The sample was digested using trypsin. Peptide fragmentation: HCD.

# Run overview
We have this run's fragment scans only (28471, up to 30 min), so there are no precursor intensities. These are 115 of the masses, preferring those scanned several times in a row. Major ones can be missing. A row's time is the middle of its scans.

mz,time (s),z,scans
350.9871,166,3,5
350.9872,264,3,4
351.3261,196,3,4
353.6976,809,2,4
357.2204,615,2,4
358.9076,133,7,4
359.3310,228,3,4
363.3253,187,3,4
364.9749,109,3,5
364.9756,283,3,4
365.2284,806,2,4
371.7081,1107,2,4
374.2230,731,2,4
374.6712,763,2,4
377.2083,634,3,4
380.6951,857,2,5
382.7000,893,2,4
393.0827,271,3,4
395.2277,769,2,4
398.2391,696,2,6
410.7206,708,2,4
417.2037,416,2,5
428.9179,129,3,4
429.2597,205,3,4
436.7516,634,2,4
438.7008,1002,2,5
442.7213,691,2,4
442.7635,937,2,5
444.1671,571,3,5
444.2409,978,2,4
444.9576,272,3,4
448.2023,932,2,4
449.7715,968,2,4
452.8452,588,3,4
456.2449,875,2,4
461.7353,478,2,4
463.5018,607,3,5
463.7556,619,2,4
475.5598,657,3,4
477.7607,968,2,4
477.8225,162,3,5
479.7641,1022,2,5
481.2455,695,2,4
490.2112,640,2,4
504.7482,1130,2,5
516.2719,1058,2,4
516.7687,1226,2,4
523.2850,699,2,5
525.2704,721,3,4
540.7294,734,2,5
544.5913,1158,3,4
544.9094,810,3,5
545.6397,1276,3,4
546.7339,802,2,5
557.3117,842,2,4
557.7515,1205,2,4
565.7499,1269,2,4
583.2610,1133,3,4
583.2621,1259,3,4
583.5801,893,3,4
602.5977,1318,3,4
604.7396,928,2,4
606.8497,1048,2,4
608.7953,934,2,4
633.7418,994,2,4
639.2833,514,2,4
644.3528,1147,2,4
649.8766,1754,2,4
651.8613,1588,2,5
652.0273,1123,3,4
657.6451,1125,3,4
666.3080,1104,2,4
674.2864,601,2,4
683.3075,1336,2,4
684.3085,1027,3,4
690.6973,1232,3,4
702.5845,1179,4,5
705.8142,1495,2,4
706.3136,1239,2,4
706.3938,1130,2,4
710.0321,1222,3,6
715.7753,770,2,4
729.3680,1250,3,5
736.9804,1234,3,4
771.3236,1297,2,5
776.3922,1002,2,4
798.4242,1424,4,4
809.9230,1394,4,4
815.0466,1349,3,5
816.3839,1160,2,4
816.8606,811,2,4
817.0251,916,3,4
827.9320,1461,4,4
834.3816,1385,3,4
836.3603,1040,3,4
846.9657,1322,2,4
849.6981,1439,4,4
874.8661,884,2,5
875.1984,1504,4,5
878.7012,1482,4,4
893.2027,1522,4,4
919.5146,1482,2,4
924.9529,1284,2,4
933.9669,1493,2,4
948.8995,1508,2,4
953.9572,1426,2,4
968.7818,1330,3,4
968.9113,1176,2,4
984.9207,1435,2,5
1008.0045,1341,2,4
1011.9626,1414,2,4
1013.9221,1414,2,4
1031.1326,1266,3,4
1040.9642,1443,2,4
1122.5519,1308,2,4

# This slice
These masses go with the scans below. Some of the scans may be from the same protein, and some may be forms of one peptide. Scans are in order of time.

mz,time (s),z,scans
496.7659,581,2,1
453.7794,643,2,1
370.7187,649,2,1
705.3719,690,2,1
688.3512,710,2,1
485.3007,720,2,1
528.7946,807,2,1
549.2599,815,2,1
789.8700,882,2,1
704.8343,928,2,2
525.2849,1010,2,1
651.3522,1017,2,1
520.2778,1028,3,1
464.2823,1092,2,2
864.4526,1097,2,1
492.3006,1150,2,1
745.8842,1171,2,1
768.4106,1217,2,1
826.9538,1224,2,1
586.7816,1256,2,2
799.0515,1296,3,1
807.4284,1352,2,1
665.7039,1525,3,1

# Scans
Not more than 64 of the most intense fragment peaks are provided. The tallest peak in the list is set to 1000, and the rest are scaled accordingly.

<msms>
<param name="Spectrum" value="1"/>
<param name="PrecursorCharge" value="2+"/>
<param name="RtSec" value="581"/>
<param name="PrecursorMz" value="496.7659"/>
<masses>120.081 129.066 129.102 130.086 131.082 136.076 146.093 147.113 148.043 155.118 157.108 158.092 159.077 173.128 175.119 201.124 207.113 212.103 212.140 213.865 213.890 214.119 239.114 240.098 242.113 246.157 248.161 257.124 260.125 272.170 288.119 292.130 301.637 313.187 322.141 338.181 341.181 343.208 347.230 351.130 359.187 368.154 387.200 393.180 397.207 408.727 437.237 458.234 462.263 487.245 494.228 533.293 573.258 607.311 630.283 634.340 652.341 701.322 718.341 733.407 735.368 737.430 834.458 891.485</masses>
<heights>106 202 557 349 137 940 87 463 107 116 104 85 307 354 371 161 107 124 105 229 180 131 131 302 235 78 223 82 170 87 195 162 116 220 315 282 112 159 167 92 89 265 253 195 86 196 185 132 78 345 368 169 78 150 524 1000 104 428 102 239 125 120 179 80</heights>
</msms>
Best hit: TGTVTADVTK
ID confidence: 0.99
Identified fragments:
ion	m/z
y1	147.113
y2	248.161
y3	347.230
y4	462.263
y5	533.293
y6	634.340
y7	733.407
y8	834.458
y9	891.485
b2	159.077
b3	260.125
b4	359.187
y1-H2O	129.102
y1-NH3	130.086
y8-H2O(2+)	408.727
y9-H2O(2+)	437.237
b3-H2O	242.113
b4-H2O	341.181
a2	131.082
internal-TAD	288.119

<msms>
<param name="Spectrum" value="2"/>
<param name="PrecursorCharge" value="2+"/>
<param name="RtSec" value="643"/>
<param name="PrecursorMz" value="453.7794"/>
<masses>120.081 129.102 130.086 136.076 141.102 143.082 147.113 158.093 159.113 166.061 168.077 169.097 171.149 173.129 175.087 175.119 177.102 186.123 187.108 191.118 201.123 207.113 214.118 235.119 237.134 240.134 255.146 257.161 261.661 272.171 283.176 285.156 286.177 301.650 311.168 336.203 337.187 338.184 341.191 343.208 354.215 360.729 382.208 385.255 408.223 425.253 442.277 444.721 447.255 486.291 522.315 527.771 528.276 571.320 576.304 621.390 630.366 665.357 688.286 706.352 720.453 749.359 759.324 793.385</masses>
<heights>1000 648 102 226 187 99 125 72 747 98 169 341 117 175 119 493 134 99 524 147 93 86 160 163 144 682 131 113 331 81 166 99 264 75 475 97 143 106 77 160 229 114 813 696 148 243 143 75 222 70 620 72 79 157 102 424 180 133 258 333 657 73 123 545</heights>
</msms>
Best hit: SVVVHPIR
ID confidence: 0.98
Identified fragments:
ion	m/z
y1	175.119
y3	385.255
y4	522.315
y4(2+)	261.661
y5	621.390
y6	720.453
y6(2+)	360.729
b2	187.108
b3	286.177
y1-NH3	158.093
b2-H2O	169.097
a2	159.113
internal-VVH	336.203

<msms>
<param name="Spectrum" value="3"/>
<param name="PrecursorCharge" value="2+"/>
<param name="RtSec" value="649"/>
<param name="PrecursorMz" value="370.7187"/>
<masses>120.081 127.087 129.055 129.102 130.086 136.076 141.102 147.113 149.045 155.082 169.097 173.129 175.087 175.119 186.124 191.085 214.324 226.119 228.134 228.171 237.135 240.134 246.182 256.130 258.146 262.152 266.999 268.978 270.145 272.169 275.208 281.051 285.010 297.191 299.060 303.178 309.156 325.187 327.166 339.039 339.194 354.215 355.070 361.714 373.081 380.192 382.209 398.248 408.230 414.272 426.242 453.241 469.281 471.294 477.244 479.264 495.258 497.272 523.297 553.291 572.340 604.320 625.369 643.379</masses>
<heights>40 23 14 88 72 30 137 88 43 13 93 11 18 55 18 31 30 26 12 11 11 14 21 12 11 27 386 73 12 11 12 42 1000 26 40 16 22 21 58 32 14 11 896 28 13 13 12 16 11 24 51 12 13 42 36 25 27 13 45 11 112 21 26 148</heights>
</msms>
Best hit: PATGPAVK
ID confidence: 0.99
Identified fragments:
ion	m/z
y1	147.113
y2	246.182
y4	414.272
y5	471.294
y6	572.340
y7	643.379
b2	169.097
b3	270.145
b4	327.166
b6	495.258
y1-H2O	129.102
y1-NH3	130.086
y2-H2O	228.171
y7-H2O	625.369
b4-H2O	309.156
b6-H2O	477.244
a2	141.102
p-H2O(2+)	361.714
internal-GPA	226.119
internal-TGP	256.130
internal-GPAV	325.187

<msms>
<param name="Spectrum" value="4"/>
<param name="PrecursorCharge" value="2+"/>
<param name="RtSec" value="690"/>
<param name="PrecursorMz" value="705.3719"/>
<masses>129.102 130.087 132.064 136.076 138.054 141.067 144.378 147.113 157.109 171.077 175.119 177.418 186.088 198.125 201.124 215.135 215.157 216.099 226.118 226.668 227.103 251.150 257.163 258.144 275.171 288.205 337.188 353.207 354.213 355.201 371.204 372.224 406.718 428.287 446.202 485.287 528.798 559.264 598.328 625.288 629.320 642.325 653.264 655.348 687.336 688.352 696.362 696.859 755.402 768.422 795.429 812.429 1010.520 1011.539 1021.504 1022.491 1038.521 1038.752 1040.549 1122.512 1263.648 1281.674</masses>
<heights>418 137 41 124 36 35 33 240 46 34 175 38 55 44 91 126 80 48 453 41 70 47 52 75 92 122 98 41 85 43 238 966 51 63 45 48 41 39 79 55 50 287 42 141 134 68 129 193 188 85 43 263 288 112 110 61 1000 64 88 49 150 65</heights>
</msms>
Best hit: RVDAAELGPEPQK
ID confidence: 0.99
Identified fragments:
ion	m/z
y1	147.113
y2	275.171
y3	372.224
y5	598.328
y6	655.348
y7	768.422
b3	371.204
b6	642.325
b7	755.402
b8	812.429
b8(2+)	406.718
b10	1038.521
b12	1263.648
y1-H2O	129.102
y1-NH3	130.087
y2-H2O	257.163
y2-NH3	258.144
y3-H2O	354.213
y3-NH3	355.201
b6-NH3	625.288
b10-NH3	1021.504
p-H2O(2+)	696.362
p-NH3(2+)	696.859
internal-PQ-CO	198.125
internal-PQ	226.118
internal-PE	227.103

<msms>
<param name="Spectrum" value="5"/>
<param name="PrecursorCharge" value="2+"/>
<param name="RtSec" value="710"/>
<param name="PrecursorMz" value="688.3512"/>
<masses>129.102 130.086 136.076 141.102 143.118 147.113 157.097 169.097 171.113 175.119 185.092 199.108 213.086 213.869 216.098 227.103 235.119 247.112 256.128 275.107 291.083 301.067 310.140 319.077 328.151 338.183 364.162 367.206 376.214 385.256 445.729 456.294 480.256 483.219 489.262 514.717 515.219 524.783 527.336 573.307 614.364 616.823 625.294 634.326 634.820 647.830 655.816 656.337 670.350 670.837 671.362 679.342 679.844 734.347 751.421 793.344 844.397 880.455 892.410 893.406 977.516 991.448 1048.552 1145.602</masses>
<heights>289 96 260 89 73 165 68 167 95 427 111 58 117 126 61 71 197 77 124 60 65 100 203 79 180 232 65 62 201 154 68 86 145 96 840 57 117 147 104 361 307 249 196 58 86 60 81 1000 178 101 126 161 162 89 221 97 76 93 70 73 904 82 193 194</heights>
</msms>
Best hit: (ac)-TSPAPEHSAAPLR
ID confidence: 0.99
Identified fragments:
ion	m/z
y1	175.119
y3	385.256
y4	456.294
y6	614.364
y7	751.421
y7(2+)	376.214
y8	880.455
y9	977.516
y9(2+)	489.262
y10	1048.552
y10(2+)	524.783
y11	1145.602
y11(2+)	573.307
y12(2+)	616.823
b3	328.151
b10	991.448
y7-H2O(2+)	367.206
y9-H2O(2+)	480.256
b2-H2O	213.086
b3-H2O	310.140
p-H2O(2+)	679.342
p-NH3(2+)	679.844
internal-PA-CO	141.102
internal-SP-CO	157.097
internal-PA	169.097
internal-SP	185.092
internal-PE-CO	199.108
internal-PE	227.103
internal-SPA	256.128
internal-PEH	364.162

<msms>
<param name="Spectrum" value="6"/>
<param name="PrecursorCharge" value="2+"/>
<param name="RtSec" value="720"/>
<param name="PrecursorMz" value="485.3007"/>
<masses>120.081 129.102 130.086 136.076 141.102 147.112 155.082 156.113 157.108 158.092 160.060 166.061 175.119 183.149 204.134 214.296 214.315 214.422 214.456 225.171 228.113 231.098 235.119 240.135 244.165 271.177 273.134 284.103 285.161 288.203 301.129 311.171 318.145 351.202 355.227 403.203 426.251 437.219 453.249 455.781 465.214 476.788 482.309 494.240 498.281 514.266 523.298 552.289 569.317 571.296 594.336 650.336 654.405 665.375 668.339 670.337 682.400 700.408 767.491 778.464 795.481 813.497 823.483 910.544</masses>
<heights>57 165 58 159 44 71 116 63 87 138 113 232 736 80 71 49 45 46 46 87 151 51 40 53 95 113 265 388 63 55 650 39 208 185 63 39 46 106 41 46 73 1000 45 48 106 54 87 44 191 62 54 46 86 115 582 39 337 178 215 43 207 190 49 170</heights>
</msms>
Best hit: RINNALLR
ID confidence: 0.99
Identified fragments:
ion	m/z
y1	175.119
y2	288.203
y6	700.408
y7	813.497
b4	498.281
b5	569.317
b5(2+)	285.161
b6	682.400
b7	795.481
y1-H2O	157.108
y1-NH3	158.092
y2-NH3	271.177
b5-NH3	552.289
b6-NH3	665.375
b7-NH3	778.464
a6	654.405
a7	767.491
p-NH3(2+)	476.788

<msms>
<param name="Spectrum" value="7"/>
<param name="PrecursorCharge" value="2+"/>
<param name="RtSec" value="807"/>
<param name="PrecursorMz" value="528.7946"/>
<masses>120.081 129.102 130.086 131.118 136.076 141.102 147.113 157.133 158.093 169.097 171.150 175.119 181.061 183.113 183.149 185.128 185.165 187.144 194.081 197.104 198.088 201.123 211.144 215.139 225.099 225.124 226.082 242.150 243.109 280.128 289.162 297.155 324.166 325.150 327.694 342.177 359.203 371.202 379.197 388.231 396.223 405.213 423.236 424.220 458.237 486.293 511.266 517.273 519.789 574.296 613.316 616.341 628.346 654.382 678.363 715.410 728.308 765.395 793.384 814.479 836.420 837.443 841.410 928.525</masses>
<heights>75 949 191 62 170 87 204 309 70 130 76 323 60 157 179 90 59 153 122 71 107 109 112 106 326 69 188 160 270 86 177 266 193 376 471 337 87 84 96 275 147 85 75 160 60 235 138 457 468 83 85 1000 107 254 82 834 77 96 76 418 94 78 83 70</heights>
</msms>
Best hit: QNVVVEVGGR
ID confidence: 0.99
Identified fragments:
ion	m/z
y1	175.119
y3	289.162
y4	388.231
y5	517.273
y6	616.341
y7	715.410
y8	814.479
y9	928.525
b2	243.109
b3	342.177
y1-NH3	158.093
y4-NH3	371.202
b2-H2O	225.099
b2-NH3	226.082
b3-H2O	324.166
b3-NH3	325.150
b4-H2O	423.236
b4-NH3	424.220
p-H2O(2+)	519.789

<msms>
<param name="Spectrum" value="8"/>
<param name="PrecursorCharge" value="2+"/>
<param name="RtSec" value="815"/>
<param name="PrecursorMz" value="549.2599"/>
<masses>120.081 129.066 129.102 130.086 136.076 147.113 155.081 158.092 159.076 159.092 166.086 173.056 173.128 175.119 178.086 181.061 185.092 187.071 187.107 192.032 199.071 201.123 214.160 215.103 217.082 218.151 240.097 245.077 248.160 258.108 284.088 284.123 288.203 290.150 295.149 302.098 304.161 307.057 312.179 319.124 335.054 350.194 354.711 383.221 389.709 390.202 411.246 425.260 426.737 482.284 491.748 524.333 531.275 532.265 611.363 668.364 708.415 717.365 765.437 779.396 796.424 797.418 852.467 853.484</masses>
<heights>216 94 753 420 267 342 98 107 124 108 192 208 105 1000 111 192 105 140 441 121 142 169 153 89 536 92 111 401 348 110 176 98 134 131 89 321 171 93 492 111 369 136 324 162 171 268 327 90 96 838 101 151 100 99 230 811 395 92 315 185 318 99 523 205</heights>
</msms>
Best hit: DGEQWGIHR
ID confidence: 0.99
Identified fragments:
ion	m/z
y1	175.119
y2	312.179
y3	425.260
y4	482.284
y5	668.364
y6	796.424
y8(2+)	491.748
b2	173.056
b3	302.098
y1-NH3	158.092
y2-NH3	295.149
y6-NH3	779.396
y6-NH3(2+)	390.202
b3-H2O	284.088
imm(W)	159.092

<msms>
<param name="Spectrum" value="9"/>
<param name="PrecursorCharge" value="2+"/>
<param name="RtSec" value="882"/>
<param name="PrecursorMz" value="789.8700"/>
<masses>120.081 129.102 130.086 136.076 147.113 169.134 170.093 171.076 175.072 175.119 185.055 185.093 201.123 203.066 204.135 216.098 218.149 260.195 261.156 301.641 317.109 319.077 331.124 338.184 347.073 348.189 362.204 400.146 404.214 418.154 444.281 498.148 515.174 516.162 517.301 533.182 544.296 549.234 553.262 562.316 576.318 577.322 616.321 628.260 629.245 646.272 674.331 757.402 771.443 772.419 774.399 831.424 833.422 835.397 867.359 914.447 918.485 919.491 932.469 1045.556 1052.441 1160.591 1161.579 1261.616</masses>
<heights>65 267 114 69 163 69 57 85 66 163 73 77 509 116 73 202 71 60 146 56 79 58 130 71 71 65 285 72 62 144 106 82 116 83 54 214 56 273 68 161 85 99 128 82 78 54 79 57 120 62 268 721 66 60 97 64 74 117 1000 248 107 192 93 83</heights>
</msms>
Best hit: SDNTDITGPDSLTGGK as its M+1 isotope
ID confidence: 0.99
Identified fragments:
ion	m/z
y1	147.113
y2	204.135
y3	261.156
y4	362.204
y6	562.316
y8	774.399
y9	831.424
y10	932.469
y11	1045.556
y12	1160.591
y13	1261.616
b2	203.066
b3	317.109
b4	418.154
b5	533.182
b6	646.272
y1-H2O	129.102
y1-NH3	130.086
y10-H2O	914.447
b2-H2O	185.055
b4-H2O	400.146
b5-H2O	515.174
b5-NH3	516.162
b6-H2O	628.260
b6-NH3	629.245
a2	175.072
internal-SL	201.123
internal-NT	216.098
internal-DNT	331.124

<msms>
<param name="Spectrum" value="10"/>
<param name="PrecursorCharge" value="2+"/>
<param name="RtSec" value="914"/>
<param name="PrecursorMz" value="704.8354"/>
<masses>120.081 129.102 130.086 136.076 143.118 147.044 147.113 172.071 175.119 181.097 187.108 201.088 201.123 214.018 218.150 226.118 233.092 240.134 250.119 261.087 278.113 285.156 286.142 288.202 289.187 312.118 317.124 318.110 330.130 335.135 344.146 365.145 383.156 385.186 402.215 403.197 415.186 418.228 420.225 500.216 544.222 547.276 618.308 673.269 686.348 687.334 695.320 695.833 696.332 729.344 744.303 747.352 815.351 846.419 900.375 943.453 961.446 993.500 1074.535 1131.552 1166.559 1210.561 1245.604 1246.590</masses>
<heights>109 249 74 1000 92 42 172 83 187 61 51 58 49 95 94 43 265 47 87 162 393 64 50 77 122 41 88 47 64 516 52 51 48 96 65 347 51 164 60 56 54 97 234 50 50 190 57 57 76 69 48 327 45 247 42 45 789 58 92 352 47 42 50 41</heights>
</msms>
Best hit: YNGIDVEAEEAAK
ID confidence: 0.99
Identified fragments:
ion	m/z
y1	147.113
y2	218.150
y3	289.187
y4	418.228
y5	547.276
y6	618.308
y7	747.352
y8	846.419
y9	961.446
y10	1074.535
y11	1131.552
y12	1245.604
b2	278.113
b3	335.135
y1-H2O	129.102
y1-NH3	130.086
y2-NH3	201.123
y7-H2O	729.344
b2-NH3	261.087
b3-H2O	317.124
b3-NH3	318.110
a2	250.119
p-H2O(2+)	695.833
internal-NG	172.071
internal-EA	201.088
internal-NGI	285.156
internal-GID	286.142
internal-EAE-H2O	312.118
internal-EAE	330.130
internal-DVE	344.146
imm(Y)	136.076
p-H2O(2+) iso1	696.332

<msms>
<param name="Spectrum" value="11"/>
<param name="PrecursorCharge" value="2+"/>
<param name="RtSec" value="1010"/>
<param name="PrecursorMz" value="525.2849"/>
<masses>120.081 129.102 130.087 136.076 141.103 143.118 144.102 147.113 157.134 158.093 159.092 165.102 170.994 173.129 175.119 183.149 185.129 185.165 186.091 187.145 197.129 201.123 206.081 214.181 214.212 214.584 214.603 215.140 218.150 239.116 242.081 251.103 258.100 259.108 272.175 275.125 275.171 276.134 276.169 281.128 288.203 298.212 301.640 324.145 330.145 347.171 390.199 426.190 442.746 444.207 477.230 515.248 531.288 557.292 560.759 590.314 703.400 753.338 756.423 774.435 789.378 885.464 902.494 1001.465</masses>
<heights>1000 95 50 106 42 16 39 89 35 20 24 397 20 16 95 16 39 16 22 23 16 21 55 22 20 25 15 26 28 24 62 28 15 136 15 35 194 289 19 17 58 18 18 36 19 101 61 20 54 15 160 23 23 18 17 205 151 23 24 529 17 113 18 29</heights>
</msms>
Best hit: FQALLSDGAK
ID confidence: 0.99
Identified fragments:
ion	m/z
y1	147.113
y2	218.150
y3	275.171
y4	390.199
y5	477.230
y5(2+)	239.116
y6	590.314
y7	703.400
y8	774.435
y9	902.494
b2	276.134
b3	347.171
y1-H2O	129.102
y1-NH3	130.087
y2-NH3	201.123
y8-H2O	756.423
y9-H2O(2+)	442.746
b2-NH3	259.108
b3-NH3	330.145
internal-AL-CO	157.134
internal-AL	185.129
internal-ALL	298.212
imm(F)	120.081

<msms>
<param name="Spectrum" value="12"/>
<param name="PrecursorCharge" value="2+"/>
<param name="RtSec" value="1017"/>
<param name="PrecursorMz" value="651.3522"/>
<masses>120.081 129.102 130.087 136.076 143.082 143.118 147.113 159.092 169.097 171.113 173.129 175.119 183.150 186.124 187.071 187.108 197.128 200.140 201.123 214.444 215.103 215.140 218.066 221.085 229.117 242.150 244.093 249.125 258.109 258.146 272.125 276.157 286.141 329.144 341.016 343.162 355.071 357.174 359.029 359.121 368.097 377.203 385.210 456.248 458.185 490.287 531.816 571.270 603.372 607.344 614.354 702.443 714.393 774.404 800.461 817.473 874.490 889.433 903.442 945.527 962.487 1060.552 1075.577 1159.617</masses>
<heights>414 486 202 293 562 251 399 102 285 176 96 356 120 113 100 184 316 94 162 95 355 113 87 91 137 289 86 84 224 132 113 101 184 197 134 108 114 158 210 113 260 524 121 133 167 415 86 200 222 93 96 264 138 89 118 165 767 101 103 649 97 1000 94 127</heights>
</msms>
Best hit: AAVDAGDVIITEK
ID confidence: 0.99
Identified fragments:
ion	m/z
y1	147.113
y2	276.157
y3	377.203
y4	490.287
y5	603.372
y6	702.443
y7	817.473
y8	874.490
y9	945.527
y10	1060.552
y11	1159.617
b2	143.082
b3	242.150
b4	357.174
y1-H2O	129.102
y1-NH3	130.087
y2-H2O	258.146
internal-AV-CO	143.118
internal-AV	171.113
internal-DA	187.071
internal-VD-CO	187.108
internal-IT-H2O	197.128
internal-VD	215.103
internal-IT	215.140
internal-DAG	244.093
internal-GDV	272.125
internal-AVD	286.141
internal-VDAG	343.162
internal-DAGD	359.121
internal-GDVI	385.210

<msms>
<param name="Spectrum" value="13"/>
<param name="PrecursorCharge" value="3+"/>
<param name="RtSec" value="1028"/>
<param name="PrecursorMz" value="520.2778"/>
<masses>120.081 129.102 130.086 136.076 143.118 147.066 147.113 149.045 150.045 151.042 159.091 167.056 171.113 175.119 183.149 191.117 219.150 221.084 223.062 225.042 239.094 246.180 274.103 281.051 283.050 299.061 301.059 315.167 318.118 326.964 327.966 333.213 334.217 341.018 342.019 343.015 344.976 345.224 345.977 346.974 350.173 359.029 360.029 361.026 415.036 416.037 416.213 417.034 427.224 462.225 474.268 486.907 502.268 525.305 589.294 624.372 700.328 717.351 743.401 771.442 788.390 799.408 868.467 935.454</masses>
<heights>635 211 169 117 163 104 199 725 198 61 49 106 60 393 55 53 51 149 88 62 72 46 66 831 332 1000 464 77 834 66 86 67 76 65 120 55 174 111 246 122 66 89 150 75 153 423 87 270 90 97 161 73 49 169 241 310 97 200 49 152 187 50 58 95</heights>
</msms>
Best hit: KGEPIVFAQDEGIR
ID confidence: 0.99
Identified fragments:
ion	m/z
y1	175.119
y3	345.224
y4	474.268
y5	589.294
y6	717.351
y7	788.390
y8	935.454
b3	315.167
b5	525.305
b6	624.372
b7	771.442
y6-NH3	700.328
y6-H2O(2+)	350.173
imm(F)	120.081

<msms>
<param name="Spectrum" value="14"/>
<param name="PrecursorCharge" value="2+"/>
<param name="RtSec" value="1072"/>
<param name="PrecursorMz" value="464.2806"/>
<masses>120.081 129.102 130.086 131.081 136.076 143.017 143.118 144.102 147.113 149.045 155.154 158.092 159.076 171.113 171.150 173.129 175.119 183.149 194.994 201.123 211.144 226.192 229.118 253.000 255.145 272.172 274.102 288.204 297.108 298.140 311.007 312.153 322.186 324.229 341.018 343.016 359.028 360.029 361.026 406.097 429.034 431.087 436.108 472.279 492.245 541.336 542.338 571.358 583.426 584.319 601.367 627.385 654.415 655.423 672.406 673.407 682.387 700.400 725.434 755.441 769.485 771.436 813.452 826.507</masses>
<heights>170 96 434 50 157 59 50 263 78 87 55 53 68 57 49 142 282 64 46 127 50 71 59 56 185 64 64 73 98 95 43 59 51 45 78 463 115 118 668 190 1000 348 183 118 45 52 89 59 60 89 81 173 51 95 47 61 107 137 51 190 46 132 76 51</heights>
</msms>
Best hit: TGDAPLLLK
ID confidence: 0.75
Identified fragments:
ion	m/z
y1	147.113
y5	583.426
y7	769.485
y8	826.507
b2	159.076
b3	274.102
y1-H2O	129.102
y1-NH3	130.086
a2	131.081

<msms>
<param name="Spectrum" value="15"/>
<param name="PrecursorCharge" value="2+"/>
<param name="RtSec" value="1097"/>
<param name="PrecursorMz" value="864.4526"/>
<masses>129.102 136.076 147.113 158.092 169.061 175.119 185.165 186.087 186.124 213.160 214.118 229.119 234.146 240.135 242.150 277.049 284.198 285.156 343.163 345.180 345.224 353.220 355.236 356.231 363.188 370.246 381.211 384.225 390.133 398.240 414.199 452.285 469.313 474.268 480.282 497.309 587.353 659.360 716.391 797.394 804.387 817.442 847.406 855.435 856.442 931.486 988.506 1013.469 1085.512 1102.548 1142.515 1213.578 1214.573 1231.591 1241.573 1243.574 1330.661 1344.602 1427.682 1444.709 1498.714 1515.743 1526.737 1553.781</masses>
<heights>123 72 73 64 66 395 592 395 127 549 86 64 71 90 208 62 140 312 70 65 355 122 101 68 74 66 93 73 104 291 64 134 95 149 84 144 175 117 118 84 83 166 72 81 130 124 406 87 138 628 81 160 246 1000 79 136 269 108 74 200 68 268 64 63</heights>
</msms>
Best hit: LVANVENGNTELEGLR
ID confidence: 0.99
Identified fragments:
ion	m/z
y1	175.119
y3	345.224
y4	474.268
y5	587.353
y6	716.391
y7	817.442
y8	931.486
y9	988.506
y10	1102.548
y11	1231.591
y12	1330.661
y13	1444.709
y14	1515.743
b2	213.160
b3	284.198
b4	398.240
b5	497.309
b15	1553.781
y1-NH3	158.092
y11-H2O	1213.578
y11-NH3	1214.573
y13-NH3	1427.682
y14-NH3	1498.714
b4-NH3	381.211
b5-NH3	480.282
a2	185.165
a4	370.246
a5	469.313
internal-AN	186.087
internal-NV-CO	186.124
internal-NV	214.118
internal-VE	229.119
internal-VAN	285.156
internal-NVE	343.163
internal-VANV	384.225
internal-ANVE	414.199

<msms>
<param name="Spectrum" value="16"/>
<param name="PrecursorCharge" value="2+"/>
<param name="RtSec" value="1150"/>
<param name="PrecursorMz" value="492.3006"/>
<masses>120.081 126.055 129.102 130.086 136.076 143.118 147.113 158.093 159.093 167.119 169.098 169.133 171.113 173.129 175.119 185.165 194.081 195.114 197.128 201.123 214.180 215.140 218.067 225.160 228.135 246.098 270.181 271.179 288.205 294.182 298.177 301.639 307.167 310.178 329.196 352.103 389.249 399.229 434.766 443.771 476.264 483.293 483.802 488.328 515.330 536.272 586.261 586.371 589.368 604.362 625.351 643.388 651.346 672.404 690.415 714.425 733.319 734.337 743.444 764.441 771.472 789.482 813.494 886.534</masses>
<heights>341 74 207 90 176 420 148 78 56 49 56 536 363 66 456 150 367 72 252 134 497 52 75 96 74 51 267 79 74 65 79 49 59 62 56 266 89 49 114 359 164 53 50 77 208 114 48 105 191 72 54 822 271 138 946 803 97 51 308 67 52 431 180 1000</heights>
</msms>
Best hit: GLVAAGGGLLR
ID confidence: 0.85
Identified fragments:
ion	m/z
y1	175.119
y2	288.205
y5	515.330
y7	643.388
y8	714.425
y9	813.494
b2	171.113
b3	270.181
y1-NH3	158.093
y2-NH3	271.179
a2	143.118
internal-GGL	228.135

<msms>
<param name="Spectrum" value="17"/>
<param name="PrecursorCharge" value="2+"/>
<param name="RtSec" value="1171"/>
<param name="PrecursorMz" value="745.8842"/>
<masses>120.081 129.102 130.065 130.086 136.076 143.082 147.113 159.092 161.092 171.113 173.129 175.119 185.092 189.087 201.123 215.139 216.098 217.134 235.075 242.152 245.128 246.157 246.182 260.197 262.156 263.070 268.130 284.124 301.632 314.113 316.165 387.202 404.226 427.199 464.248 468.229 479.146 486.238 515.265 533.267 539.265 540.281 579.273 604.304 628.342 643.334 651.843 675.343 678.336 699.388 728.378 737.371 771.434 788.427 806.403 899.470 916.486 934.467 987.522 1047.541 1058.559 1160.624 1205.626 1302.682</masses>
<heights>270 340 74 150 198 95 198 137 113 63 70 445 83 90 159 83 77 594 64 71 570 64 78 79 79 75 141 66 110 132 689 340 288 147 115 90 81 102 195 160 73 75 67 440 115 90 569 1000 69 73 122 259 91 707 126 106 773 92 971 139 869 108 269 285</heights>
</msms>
Best hit: STPFAAQLAAESAAR
ID confidence: 0.99
Identified fragments:
ion	m/z
y1	175.119
y2	246.157
y4	404.226
y5	533.267
y6	604.304
y7	675.343
y8	788.427
y9	916.486
y10	987.522
y11	1058.559
y12	1205.626
y13	1302.682
y13(2+)	651.843
b2	189.087
y4-NH3	387.202
y13-NH3(2+)	643.334
b3-H2O	268.130
b5-H2O	486.238
a2	161.092
p-NH3(2+)	737.371
internal-AA	143.082
internal-PF-CO	217.134
internal-QL	242.152
internal-PF	245.128
internal-PFA	316.165
internal-PFAAQ	515.265
internal-PFAAQL	628.342
imm(F)	120.081

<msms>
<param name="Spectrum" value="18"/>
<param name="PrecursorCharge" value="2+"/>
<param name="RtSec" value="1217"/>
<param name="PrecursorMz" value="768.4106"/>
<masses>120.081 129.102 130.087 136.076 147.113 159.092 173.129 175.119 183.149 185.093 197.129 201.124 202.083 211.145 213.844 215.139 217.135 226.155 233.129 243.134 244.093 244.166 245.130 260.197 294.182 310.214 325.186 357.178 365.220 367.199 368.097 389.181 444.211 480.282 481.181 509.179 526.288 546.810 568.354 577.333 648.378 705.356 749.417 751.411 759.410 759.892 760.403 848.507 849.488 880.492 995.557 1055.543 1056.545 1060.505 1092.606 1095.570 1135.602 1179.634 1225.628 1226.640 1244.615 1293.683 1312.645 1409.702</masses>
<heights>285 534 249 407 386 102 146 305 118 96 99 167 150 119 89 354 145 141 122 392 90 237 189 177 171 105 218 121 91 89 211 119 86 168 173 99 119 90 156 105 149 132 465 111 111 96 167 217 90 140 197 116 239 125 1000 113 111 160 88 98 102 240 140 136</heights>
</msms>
Best hit: IENSPFVTATTSLR
ID confidence: 0.99
Identified fragments:
ion	m/z
y1	175.119
y5	577.333
y6	648.378
y7	749.417
y9	995.557
y10	1092.606
y10(2+)	546.810
y11	1179.634
y12	1293.683
b2	243.134
b3	357.178
b4	444.211
a2	215.139
p-H2O(2+)	759.410
p-NH3(2+)	759.892
imm(F)	120.081

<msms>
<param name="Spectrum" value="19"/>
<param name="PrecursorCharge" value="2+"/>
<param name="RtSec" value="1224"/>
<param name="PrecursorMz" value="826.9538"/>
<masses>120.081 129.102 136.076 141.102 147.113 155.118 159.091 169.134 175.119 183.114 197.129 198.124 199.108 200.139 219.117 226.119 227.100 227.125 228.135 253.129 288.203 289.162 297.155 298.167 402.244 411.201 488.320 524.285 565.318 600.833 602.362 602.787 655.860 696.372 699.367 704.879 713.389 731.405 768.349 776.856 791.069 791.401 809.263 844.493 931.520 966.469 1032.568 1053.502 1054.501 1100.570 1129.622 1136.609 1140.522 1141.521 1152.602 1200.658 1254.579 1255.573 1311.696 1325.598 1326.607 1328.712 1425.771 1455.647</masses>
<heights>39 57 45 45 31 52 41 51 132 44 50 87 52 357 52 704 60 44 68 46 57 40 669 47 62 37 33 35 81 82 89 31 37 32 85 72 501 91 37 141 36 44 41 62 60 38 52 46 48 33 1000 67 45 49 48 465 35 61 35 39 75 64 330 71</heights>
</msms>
Best hit: NIPQAPTSLETVINR
ID confidence: 0.99
Identified fragments:
ion	m/z
y1	175.119
y2	289.162
y3	402.244
y5	602.362
y6	731.405
y7	844.493
y8	931.520
y9	1032.568
y10	1129.622
y10(2+)	565.318
y11	1200.658
y11(2+)	600.833
y12	1328.712
y13	1425.771
y13(2+)	713.389
b2	228.135
b5	524.285
y12-NH3	1311.696
y12-H2O(2+)	655.860
y13-NH3(2+)	704.879
b8-H2O	791.401
a2	200.139
internal-PQ-CO	198.124
internal-PT	199.108
internal-PQ	226.119
internal-PQA	297.155

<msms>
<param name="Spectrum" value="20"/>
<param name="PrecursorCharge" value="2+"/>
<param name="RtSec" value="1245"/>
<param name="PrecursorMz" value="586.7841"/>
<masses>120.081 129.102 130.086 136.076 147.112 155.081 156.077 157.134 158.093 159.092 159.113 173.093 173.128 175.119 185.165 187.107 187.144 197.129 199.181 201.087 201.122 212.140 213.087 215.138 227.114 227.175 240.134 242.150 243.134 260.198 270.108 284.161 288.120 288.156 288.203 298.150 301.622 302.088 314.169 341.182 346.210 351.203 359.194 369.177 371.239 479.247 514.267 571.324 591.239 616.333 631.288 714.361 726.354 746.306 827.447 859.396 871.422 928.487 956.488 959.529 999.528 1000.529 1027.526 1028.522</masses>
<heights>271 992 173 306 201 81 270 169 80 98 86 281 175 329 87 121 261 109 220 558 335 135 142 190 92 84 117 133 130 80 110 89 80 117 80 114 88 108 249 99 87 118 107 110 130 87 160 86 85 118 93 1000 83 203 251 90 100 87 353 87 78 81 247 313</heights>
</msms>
Best hit: AEIIDAFDAAH
ID confidence: 0.99
Identified fragments:
ion	m/z
y1	156.077
y2	227.114
y3	298.150
y6	631.288
y7	746.306
y8	859.396
b2	201.087
b3	314.169
a2	173.093
imm(F)	120.081

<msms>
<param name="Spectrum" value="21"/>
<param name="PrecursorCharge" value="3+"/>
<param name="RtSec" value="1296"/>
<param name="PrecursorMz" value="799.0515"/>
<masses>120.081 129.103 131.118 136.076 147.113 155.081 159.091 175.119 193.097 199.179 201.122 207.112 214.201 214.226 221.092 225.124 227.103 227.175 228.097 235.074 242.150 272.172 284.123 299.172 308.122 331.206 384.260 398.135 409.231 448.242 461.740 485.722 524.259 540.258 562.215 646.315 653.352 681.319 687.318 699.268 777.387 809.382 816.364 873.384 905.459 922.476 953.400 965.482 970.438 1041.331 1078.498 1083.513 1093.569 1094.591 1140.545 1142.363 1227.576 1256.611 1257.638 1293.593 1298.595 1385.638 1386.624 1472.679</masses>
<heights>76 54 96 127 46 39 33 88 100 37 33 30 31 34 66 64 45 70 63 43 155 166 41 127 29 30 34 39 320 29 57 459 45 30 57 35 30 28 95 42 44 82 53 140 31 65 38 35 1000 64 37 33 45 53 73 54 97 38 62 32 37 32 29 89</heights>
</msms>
Best hit: LQGLSM(ox)YISSASGLPGEYDHPR as its M+1 isotope
ID confidence: 0.99
Identified fragments:
ion	m/z
y1	175.119
y2	272.172
y3	409.231
y4	524.259
y5	687.318
y6	816.364
y7	873.384
y8	970.438
y8(2+)	485.722
y9	1083.513
y10	1140.545
y11	1227.576
y13	1385.638
y14	1472.679
b2	242.150
b3	299.172
b7	809.382
b8	922.476
b2-NH3	225.124
p-CH4SO(3+)	777.387
internal-PG	155.081
internal-LS	201.122
internal-SM(ox)	235.074
internal-PGE	284.123
internal-SM(ox)Y	398.135
internal-PGEYD	562.215
imm(Y)	136.076

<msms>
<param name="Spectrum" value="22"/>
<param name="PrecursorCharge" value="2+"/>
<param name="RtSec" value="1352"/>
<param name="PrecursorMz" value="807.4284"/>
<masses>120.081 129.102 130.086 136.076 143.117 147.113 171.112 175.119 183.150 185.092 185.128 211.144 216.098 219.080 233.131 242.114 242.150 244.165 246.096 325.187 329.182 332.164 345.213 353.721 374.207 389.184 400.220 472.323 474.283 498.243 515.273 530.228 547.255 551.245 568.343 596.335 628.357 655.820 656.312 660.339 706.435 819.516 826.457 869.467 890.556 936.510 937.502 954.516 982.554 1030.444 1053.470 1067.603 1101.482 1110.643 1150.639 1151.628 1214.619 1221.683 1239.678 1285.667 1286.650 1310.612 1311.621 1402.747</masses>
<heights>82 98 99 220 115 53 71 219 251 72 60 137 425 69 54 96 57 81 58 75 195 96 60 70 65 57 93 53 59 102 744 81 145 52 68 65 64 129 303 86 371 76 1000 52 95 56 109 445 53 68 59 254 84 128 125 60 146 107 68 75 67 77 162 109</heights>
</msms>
Best hit: TNLAM(ox)IQPTIPGWR
ID confidence: 0.99
Identified fragments:
ion	m/z
y1	175.119
y4	515.273
y5	628.357
y7	826.457
y8	954.516
y9	1067.603
y11	1285.667
b2	216.098
b3	329.182
b4	400.220
b5	547.255
b6	660.339
y4-NH3	498.243
y8-H2O	936.510
y10-CH4SO	1150.639
b5-NH3	530.228
internal-IP-CO	183.150
internal-LA	185.128
internal-IP	211.144
internal-AM(ox)	219.080
internal-IQ	242.150
internal-LAM(ox)	332.164
internal-M(ox)IQ	389.184

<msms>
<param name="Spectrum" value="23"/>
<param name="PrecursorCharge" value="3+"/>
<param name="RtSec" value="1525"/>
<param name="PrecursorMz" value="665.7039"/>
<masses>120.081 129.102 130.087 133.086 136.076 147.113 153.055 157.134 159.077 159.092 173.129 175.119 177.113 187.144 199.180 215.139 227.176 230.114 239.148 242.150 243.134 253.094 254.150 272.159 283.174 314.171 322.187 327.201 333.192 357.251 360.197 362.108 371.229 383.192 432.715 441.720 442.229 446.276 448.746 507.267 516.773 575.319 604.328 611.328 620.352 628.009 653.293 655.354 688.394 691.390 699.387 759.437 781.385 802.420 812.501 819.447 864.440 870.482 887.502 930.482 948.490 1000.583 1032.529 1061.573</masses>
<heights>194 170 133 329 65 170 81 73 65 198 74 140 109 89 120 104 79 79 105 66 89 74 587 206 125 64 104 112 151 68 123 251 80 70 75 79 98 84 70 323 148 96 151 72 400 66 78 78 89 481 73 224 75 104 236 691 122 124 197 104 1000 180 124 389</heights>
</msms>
Best hit: LAHDTDKTILQAIELWK
ID confidence: 0.99
Identified fragments:
ion	m/z
y1	147.113
y2	333.192
y3	446.276
y4	575.319
y6	759.437
y7	887.502
y8	1000.583
y15(3+)	604.328
y16(3+)	628.009
b3	322.187
b6	653.293
b7	781.385
b8(2+)	441.720
y1-H2O	129.102
y1-NH3	130.087
b8-H2O(2+)	432.715
a2	157.134
internal-AIE	314.171
internal-QAIE	442.229
imm(W)	159.092

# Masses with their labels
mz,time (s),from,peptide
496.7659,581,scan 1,TGTVTADVTK
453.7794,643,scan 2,SVVVHPIR
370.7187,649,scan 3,PATGPAVK
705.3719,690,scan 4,RVDAAELGPEPQK
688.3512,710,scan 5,(ac)-TSPAPEHSAAPLR
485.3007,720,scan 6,RINNALLR
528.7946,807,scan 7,QNVVVEVGGR
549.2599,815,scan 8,DGEQWGIHR
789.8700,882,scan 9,SDNTDITGPDSLTGGK as its M+1 isotope
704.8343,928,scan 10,YNGIDVEAEEAAK
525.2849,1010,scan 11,FQALLSDGAK
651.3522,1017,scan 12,AAVDAGDVIITEK
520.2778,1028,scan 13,KGEPIVFAQDEGIR
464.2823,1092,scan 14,TGDAPLLLK (uncertain)
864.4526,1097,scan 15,LVANVENGNTELEGLR
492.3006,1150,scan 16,GLVAAGGGLLR
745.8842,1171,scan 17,STPFAAQLAAESAAR
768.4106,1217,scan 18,IENSPFVTATTSLR
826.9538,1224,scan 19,NIPQAPTSLETVINR
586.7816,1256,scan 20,AEIIDAFDAAH
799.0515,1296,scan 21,LQGLSM(ox)YISSASGLPGEYDHPR as its M+1 isotope
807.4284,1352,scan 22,TNLAM(ox)IQPTIPGWR
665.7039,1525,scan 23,LAHDTDKTILQAIELWK